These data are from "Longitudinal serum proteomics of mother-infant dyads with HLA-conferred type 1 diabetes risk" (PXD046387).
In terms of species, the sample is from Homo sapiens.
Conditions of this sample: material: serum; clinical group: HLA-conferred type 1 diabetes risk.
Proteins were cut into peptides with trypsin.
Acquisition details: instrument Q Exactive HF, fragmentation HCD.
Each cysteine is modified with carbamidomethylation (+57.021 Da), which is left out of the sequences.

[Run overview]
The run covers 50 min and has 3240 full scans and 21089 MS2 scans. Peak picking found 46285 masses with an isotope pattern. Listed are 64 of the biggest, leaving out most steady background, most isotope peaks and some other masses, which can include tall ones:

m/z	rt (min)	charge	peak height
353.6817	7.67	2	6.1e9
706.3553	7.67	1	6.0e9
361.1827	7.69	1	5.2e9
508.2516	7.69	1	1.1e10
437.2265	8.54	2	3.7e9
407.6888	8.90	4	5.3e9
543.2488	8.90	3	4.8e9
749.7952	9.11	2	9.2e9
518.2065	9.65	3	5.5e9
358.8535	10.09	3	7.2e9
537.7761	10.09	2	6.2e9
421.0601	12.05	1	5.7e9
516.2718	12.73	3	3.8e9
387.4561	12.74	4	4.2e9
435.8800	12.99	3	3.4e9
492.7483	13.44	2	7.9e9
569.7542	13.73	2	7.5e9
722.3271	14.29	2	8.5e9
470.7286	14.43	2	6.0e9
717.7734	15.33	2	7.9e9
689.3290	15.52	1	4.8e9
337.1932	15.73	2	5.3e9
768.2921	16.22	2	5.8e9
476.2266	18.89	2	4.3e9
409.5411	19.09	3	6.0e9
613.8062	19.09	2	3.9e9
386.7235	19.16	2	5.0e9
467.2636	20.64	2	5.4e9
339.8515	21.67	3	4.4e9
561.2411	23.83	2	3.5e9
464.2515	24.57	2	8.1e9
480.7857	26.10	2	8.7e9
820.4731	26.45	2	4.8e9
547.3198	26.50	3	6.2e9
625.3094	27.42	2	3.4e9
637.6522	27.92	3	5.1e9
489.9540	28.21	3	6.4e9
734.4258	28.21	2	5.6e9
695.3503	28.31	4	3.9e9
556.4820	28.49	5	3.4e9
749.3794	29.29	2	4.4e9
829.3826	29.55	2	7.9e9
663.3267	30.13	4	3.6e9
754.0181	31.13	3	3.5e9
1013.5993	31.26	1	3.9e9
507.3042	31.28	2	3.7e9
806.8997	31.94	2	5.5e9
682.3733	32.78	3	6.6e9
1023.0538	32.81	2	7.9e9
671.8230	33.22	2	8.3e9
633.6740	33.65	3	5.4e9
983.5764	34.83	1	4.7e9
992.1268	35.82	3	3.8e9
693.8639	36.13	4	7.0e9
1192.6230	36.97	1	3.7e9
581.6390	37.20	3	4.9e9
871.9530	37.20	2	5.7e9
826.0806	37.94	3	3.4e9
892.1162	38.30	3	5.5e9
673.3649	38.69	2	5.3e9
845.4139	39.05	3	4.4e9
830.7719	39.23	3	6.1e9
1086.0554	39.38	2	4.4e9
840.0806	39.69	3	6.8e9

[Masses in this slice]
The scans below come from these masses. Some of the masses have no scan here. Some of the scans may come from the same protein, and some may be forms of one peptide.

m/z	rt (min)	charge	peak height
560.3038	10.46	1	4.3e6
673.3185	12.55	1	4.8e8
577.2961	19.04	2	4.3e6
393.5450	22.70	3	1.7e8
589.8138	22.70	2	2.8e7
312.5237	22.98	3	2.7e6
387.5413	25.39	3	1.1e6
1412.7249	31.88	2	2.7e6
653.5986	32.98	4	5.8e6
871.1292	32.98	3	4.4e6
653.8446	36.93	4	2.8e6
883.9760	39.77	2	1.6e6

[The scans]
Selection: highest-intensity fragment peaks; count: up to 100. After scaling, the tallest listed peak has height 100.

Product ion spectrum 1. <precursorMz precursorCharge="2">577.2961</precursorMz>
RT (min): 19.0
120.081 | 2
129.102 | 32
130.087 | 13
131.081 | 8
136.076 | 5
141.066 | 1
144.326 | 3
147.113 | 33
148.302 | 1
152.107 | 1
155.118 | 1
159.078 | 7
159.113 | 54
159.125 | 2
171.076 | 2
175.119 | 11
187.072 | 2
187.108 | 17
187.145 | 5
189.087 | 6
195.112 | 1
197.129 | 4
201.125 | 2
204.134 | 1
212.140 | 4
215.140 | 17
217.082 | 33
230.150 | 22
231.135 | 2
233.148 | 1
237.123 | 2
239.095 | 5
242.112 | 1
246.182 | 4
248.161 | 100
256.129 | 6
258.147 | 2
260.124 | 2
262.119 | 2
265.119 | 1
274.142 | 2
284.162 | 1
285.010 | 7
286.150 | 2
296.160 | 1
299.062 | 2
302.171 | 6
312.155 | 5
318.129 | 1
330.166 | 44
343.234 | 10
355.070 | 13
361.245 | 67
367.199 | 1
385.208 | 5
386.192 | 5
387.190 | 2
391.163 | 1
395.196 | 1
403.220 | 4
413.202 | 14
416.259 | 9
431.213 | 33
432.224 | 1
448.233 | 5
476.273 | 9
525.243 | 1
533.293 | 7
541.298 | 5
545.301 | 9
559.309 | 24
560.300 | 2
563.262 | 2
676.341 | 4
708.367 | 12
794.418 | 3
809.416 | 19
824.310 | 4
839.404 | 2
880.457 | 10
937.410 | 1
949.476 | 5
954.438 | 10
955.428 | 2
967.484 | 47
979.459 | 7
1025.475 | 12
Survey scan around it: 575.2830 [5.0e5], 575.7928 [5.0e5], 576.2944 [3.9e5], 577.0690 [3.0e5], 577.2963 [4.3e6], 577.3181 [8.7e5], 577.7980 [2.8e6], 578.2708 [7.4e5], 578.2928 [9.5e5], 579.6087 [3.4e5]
Annotation: immonium Y (136.076); a2 (159.113); y1 (175.119); b2 (187.108); int(SAT-H2O) (242.112); b3-H2O (256.129); int(VSA) (258.147); int(SAT) (260.124); b3 (274.142); y2-NH3 (286.150); y3 (416.259); y7-NH3²⁺ (432.224); y4 (545.301); y5 (708.367); y6 (809.416); y7 (880.457); y8-H2O (949.476); y8 (967.484); b9 (979.459)
Possible peptides:
* SVSATYELQR (prob. 99%)

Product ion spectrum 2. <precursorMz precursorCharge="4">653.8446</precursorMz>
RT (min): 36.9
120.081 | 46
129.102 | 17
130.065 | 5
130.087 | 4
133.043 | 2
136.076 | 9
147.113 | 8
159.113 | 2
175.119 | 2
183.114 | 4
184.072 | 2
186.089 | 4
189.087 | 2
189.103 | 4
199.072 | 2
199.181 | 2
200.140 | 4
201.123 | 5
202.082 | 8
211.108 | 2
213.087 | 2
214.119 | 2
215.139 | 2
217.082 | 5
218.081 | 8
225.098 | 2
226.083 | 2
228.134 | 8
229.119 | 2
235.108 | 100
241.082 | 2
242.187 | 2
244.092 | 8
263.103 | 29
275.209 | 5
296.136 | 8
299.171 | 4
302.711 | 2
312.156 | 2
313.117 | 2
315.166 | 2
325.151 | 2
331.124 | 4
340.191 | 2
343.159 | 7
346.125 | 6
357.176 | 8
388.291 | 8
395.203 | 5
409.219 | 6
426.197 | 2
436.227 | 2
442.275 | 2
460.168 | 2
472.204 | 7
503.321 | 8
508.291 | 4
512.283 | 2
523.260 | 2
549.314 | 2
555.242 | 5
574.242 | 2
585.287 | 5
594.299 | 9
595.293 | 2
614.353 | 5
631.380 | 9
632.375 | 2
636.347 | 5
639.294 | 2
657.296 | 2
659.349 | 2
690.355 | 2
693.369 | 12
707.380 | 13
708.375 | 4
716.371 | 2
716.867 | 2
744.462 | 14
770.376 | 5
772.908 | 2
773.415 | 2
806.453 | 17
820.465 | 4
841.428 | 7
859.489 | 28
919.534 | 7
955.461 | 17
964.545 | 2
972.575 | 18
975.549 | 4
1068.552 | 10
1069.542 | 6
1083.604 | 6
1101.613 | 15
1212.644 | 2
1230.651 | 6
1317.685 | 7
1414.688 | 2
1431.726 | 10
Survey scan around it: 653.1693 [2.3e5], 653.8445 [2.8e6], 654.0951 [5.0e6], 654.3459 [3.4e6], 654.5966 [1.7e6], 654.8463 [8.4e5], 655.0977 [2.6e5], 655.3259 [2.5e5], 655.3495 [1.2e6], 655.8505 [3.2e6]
Annotation: immonium F (120.081); y1-H2O (129.102); y1-NH3 (130.087); y1 (147.113); int(NS-H2O) (184.072); int(AN) (186.089); int(SE-CO) (189.087); int(SE-H2O) (199.072); int(NI-CO) (200.140); int(LD-CO) (201.123); int(NS) (202.082); int(SE) (217.082); int(SH) (225.098); int(NI) (228.134); int(LD) (229.119); a2 (235.108); int(LK) (242.187); int(QD) (244.092); b2 (263.103); y2 (275.209); int(ASH) (296.136); int(IAN) (299.171); int(NSE-H2O) (313.117); int(LNS) (315.166); int(NSE) (331.124); int(SEE) (346.125); int(DIQ) (357.176); y3 (388.291); int(VASH) (395.203); int(ASHI) (409.219); int(HIAN) (436.227); int(NSEE) (460.168); int(DIQD) (472.204); y4 (503.321); y5-NH3 (614.353); y5 (631.380); b6-H2O (639.294); b6 (657.296); y11²⁺ (659.349); y12²⁺ (716.371); y12²⁺ M+1 (716.867); y6 (744.462); b7 (770.376); y13²⁺ (772.908); y13²⁺ M+1 (773.415); y14-H2O²⁺ (820.465); b8 (841.428); y7 (859.489); b9 (955.461); y8 (972.575); b10 (1068.552); y9-H2O (1083.604); y9 (1101.613); y10-H2O (1212.644); y10 (1230.651); y11 (1317.685); y12-NH3 (1414.688); y12 (1431.726)
Possible peptides:
* N[+0.9840]FVASHIANILNSEELDIQDLKK (prob. 98%)

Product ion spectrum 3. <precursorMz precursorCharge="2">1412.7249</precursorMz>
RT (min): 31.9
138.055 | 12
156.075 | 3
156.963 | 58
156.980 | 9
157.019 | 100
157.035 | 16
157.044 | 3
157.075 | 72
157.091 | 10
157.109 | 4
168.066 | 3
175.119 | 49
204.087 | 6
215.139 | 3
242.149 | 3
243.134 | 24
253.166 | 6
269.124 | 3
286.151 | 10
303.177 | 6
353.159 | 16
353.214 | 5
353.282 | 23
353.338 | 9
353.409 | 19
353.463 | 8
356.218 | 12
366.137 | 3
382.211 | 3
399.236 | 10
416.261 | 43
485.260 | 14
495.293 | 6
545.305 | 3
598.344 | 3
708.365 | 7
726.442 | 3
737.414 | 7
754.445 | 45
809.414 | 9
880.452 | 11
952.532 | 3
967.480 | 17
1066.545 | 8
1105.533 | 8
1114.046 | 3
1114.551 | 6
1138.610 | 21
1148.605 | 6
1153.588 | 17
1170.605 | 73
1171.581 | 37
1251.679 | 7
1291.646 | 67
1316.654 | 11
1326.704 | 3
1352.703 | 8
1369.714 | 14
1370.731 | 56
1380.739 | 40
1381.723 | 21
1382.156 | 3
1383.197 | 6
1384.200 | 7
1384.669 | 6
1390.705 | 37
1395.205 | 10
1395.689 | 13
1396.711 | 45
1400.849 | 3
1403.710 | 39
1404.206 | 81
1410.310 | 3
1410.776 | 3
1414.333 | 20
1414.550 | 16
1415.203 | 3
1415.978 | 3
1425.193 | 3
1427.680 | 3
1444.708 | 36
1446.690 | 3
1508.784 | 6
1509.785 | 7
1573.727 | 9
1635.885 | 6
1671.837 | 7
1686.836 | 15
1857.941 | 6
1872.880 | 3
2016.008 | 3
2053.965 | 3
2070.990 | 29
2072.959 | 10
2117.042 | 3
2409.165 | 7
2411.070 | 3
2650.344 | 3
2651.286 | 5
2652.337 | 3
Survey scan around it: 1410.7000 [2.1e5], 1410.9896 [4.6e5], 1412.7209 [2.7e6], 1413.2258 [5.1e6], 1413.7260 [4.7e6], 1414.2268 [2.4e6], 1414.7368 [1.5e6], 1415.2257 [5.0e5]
Compared with scan 1, this peptide measures about 1670.86 Da heavier. The peaks in common include scan 1's y1, y3, y4, y5, y6, y7 and y8. Moved by the same mass: that scan's b2 to 1857.941 (b16 here), b9 to 2650.344 (b23 here).
Annotation: y1-H2O (157.109); y1 (175.119); a2 (215.139); int(LQ) (242.149); b2 (243.134); y2-NH3 (286.151); y2 (303.177); b3 (356.218); y3-NH3 (399.236); y3 (416.261); b4 (485.260); y4 (545.305); b5 (598.344); y5 (708.365); b6-NH3 (737.414); b6 (754.445); y6 (809.414); y7 (880.452); b8 (952.532); y8 (967.480); y9 (1066.545); y19-NH3²⁺ (1105.533); y19²⁺ (1114.046); y19²⁺ M+1 (1114.551); b10 (1138.610); y10 (1153.588); y20²⁺ (1170.605); b11 (1251.679); y22²⁺ (1291.646); y11 (1316.654); b12 (1380.739); parent-H2O²⁺ (1403.710); parent-NH3²⁺ (1404.206); y12-NH3 (1427.680); y12 (1444.708); b13 (1508.784); b13 M+1 (1509.785); y13 (1573.727); b14 (1671.837); y14 (1686.836); b16 (1857.941); y16 (1872.880); b18 (2016.008); y18-NH3 (2053.965); y18 (2070.990); b19 (2117.042); b21 (2409.165); b23 (2650.344)
Possible peptides:
* LELELRPTGEIEQYSVSATYELQR (prob. 99%)

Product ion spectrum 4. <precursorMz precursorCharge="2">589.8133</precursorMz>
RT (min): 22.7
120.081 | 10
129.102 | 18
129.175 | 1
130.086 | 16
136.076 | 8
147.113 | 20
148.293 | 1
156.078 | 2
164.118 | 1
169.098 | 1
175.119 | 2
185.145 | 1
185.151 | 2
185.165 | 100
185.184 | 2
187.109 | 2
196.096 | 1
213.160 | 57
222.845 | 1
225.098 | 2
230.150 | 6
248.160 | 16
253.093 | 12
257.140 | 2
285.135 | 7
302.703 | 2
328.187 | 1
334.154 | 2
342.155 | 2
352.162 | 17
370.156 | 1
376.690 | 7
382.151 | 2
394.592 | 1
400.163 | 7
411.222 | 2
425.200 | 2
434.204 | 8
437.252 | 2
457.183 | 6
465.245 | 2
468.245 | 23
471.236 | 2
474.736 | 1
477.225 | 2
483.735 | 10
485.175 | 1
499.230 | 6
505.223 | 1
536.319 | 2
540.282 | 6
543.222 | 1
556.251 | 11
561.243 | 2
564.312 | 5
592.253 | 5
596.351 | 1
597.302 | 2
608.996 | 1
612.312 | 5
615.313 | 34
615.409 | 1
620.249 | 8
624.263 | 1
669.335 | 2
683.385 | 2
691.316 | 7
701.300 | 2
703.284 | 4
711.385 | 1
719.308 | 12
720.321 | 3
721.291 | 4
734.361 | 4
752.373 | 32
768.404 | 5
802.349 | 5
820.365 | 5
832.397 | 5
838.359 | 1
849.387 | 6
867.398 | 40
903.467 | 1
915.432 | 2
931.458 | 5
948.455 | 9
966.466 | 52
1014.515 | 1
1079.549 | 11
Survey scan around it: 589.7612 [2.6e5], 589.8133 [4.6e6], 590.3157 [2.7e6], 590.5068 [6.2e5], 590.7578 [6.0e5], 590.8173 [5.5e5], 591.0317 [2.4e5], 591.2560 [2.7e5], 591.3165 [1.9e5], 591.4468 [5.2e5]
Annotation: immonium F (120.081); y1-H2O (129.102); y1-NH3 (130.086); immonium Y (136.076); y1 (147.113); a2 (185.165); b2 (213.160); int(DH-CO) (225.098); y2-H2O (230.150); y2 (248.160); int(DH) (253.093); int(HF-CO) (257.140); int(HF) (285.135); int(LVD) (328.187); int(HFG) (342.155); int(VDH) (352.162); y6²⁺ (376.690); int(DHF) (400.163); y3 (411.222); y7-H2O²⁺ (425.200); y7²⁺ (434.204); int(DHFG) (457.183); int(LVDH) (465.245); y4 (468.245); y8-H2O²⁺ (474.736); y8²⁺ (483.735); int(VDHF) (499.230); a5 (536.319); y9²⁺ (540.282); b5 (564.312); y5-H2O (597.302); y5 (615.313); a6 (683.385); b6 (711.385); y6-H2O (734.361); y6 (752.373); b7 (768.404); y7-H2O (849.387); y7 (867.398); a8 (903.467); b8 (931.458); y8-H2O (948.455); y8 (966.466); y9 (1079.549)
Possible peptides:
* VLVDHFGYTK (prob. 99%)

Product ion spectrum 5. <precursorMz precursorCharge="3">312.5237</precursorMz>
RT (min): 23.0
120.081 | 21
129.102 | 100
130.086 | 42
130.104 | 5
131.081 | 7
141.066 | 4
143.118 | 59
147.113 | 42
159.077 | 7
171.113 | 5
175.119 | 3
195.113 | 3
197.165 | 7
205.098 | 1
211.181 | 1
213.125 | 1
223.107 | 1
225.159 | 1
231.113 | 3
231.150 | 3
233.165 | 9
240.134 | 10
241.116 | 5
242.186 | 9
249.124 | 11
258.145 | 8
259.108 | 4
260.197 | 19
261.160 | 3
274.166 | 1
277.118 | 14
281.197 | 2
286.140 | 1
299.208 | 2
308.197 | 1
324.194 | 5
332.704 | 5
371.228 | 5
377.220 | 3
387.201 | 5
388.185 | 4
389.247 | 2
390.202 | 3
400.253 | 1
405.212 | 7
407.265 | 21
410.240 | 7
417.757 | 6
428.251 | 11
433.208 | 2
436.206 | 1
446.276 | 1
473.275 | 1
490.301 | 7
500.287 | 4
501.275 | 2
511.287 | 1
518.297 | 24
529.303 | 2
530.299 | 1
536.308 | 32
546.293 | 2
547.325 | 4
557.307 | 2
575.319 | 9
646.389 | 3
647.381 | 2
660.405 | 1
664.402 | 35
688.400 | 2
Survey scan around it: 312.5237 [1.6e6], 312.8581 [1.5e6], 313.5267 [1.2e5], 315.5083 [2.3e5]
Annotation: immonium F (120.081); y1-H2O (129.102); y1-NH3 (130.086); y1-H2O M+1 (130.104); a2 (131.081); b2-H2O (141.066); int(GL-CO) (143.118); y1 (147.113); b2 (159.077); int(GL) (171.113); int(FL-CO) (233.165); int(KE-H2O) (240.134); y2-H2O (242.186); int(EF-CO) (249.124); int(KE) (258.145); int(EF-H2O) (259.108); y2 (260.197); int(FL) (261.160); int(EF) (277.118); int(GLK) (299.208); y5-NH3²⁺ (324.194); y5²⁺ (332.704); int(LKE) (371.228); int(KEF-H2O) (387.201); y6²⁺ (389.247); int(EFL) (390.202); b4 (400.253); int(KEF) (405.212); y3 (407.265); y7²⁺ (417.757); int(GLKE) (428.251); b5-H2O (511.287); y4-H2O (518.297); b5 (529.303); y4 (536.308); y5-H2O (646.389); y5-NH3 (647.381); y5 (664.402)
Possible peptides:
* TGLKEFLK (prob. 99%)

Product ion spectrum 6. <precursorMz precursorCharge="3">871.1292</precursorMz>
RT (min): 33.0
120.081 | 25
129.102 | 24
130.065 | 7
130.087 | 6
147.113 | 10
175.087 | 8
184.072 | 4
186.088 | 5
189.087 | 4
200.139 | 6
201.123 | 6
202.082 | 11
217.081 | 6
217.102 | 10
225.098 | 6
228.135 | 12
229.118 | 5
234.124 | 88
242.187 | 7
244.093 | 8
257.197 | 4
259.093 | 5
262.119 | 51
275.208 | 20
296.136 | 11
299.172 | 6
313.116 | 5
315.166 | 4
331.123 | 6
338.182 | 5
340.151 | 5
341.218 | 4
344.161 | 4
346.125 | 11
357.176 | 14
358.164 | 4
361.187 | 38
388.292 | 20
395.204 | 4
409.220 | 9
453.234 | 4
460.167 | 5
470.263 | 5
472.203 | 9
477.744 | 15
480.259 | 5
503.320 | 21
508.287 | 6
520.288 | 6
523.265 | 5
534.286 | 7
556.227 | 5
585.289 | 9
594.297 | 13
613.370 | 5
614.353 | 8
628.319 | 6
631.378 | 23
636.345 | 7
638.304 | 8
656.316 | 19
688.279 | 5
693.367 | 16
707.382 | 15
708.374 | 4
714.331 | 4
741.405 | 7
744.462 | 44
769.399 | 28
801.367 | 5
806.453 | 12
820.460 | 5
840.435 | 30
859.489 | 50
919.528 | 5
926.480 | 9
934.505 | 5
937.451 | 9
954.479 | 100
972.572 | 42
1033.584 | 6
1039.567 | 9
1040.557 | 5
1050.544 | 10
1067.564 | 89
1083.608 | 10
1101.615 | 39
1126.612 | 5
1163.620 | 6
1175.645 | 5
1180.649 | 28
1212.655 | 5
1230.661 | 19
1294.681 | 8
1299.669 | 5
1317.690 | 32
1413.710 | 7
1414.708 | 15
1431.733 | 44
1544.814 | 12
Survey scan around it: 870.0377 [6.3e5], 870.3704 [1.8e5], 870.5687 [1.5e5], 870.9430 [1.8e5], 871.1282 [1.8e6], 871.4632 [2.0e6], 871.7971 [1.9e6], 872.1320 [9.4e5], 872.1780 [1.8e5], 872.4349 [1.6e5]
Compared with scan 2, this peptide measures about 0.98 Da lighter. Shared peaks include that scan's y5, y6, y7, y8, y9, y10, y11 and y12. Shifted by that mass: scan 2's b2 to 262.119, b6 to 656.316, b7 to 769.399, b8 to 840.435, b9 to 954.479.
Annotation: immonium F (120.081); y1-H2O (129.102); y1-NH3 (130.087); y1 (147.113); int(NS-H2O) (184.072); int(AN) (186.088); int(SE-CO) (189.087); int(NI-CO) (200.139); int(LD-CO) (201.123); int(NS) (202.082); int(SE) (217.081); int(SH) (225.098); int(NI) (228.135); int(LD) (229.118); a2 (234.124); int(LK) (242.187); int(QD) (244.093); y2-H2O (257.197); int(EE) (259.093); b2 (262.119); y2 (275.208); int(ASH) (296.136); int(IAN) (299.172); int(NSE-H2O) (313.116); int(LNS) (315.166); int(NSE) (331.123); int(SHI) (338.182); int(NIL) (341.218); b3-NH3 (344.161); int(SEE) (346.125); int(DIQ) (357.176); b3 (361.187); y3 (388.292); int(VASH) (395.204); int(ASHI) (409.220); int(NSEE) (460.167); int(LDIQ) (470.263); int(DIQD) (472.203); b9²⁺ (477.744); y4 (503.320); b10²⁺ (534.286); y5-H2O (613.370); y5-NH3 (614.353); a6 (628.319); y5 (631.378); b6-H2O (638.304); b6 (656.316); a7 (741.405); y6 (744.462); b7 (769.399); b8 (840.435); y7 (859.489); a9 (926.480); b9-NH3 (937.451); b9 (954.479); y8 (972.572); a10 (1039.567); b10-NH3 (1050.544); b10 (1067.564); y9-H2O (1083.608); y9 (1101.615); b11-NH3 (1163.620); y21²⁺ (1175.645); b11 (1180.649); y10-H2O (1212.655); y10 (1230.661); b12 (1294.681); y11-H2O (1299.669); y11 (1317.690); y12-H2O (1413.710); y12-NH3 (1414.708); y12 (1431.733); y13 (1544.814)
Possible peptides:
* NFVASHIANILNSEELDIQDLKK (prob. 99%)

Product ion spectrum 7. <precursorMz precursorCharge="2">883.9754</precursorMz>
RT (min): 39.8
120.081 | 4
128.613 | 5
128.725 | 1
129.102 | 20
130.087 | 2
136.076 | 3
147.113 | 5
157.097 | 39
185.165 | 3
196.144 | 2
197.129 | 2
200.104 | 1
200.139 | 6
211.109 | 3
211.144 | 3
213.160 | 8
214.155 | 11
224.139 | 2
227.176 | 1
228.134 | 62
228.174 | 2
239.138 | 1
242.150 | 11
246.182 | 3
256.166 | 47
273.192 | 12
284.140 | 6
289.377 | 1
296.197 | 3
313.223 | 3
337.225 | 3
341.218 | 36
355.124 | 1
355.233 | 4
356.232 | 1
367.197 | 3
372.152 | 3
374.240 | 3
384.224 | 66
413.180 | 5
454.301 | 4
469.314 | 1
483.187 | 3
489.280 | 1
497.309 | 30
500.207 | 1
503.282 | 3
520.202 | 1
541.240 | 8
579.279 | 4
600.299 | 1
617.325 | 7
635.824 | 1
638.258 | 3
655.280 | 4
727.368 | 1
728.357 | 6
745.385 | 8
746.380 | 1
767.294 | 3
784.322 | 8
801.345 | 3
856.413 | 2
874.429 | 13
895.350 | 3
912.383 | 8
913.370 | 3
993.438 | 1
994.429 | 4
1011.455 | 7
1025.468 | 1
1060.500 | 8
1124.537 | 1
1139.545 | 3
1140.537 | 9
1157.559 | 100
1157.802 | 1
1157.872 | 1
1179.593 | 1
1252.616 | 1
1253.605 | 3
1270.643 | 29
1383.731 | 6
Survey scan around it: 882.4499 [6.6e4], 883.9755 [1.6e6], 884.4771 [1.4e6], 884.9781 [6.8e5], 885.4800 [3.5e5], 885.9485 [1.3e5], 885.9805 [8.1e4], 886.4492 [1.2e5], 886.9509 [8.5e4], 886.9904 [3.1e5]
Annotation: a1 (129.102); y1-NH3 (130.087); y1 (147.113); b1 (157.097); int(VQ-CO) (200.139); int(LP) (211.144); int(QI-CO) (214.155); int(IL) (227.176); int(VQ) (228.134); int(QI) (242.150); y2 (246.182); b2 (256.166); int(PW) (284.140); int(VQI) (341.218); int(QIL) (355.233); a3 (356.232); b3-NH3 (367.197); int(EQN) (372.152); y3 (374.240); b3 (384.224); int(PWE) (413.180); int(VQIL) (454.301); a4 (469.314); b4 (497.309); int(QNEQ) (500.207); y4 (503.282); int(PWEQ) (541.240); y9²⁺ (579.279); y5-NH3 (600.299); y5 (617.325); y10²⁺ (635.824); int(PWEQN) (655.280); y6-H2O (727.368); y6-NH3 (728.357); y6 (745.385); int(PWEQNE) (784.322); y7-H2O (856.413); y7 (874.429); y8 (1060.500); y9-H2O (1139.545); y9-NH3 (1140.537); y9 (1157.559); y10 (1270.643); y11 (1383.731)
Possible peptides:
* [+43.0058]-IVQILPWEQNEQVK (prob. 90%)

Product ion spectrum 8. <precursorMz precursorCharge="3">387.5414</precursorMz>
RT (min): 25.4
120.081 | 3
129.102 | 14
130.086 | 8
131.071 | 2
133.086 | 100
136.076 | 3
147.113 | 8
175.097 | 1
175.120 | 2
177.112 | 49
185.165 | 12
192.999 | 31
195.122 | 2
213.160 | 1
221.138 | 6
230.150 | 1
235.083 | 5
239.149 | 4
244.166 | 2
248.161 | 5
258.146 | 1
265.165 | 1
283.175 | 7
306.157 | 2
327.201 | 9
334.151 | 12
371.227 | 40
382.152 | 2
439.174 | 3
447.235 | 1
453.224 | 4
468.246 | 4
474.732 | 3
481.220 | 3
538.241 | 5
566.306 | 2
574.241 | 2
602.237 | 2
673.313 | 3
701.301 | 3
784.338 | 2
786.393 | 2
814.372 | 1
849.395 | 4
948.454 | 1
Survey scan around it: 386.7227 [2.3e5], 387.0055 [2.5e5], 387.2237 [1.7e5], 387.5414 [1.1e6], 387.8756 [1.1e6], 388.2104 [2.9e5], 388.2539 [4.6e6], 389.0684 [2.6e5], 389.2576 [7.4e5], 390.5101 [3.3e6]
Annotation: immonium F (120.081); y1-H2O (129.102); y1-NH3 (130.086); immonium Y (136.076); y1 (147.113); a2 (185.165); b2 (213.160); y2-H2O (230.150); y2 (248.161); y4 (468.246); y8²⁺ (474.732); y7 (849.395); y8 (948.454)
Possible peptides:
* VLVD[-18.0106]HFGYTK (prob. 40%)

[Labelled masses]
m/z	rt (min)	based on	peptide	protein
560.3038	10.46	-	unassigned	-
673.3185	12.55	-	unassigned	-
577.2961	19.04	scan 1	SVSATYELQR	APOB
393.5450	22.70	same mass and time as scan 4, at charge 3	VLVDHFGYTK	APOB
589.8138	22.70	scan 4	VLVDHFGYTK	APOB
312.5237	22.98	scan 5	TGLKEFLK	APOB
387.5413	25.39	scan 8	VLVD[-18.0106]HFGYTK (only a guess)	APOB, if the peptide is right
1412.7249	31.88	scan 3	LELELRPTGEIEQYSVSATYELQR	APOB
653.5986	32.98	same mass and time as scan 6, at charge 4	NFVASHIANILNSEELDIQDLKK	APOB
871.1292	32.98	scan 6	NFVASHIANILNSEELDIQDLKK	APOB
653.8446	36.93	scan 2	N[+0.9840]FVASHIANILNSEELDIQDLKK	APOB
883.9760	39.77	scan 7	[+43.0058]-IVQILPWEQNEQVK	APOB

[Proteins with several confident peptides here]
- Scans 1, 2, 3, 4, 5, 6 and 7: 6 peptides of Apolipoprotein B-100 (APOB, P04114). These scans cover residues 577-613, 733-742, 1001-1024 and 3156-3163 of its 4563 residues. Scan 8 may belong here too.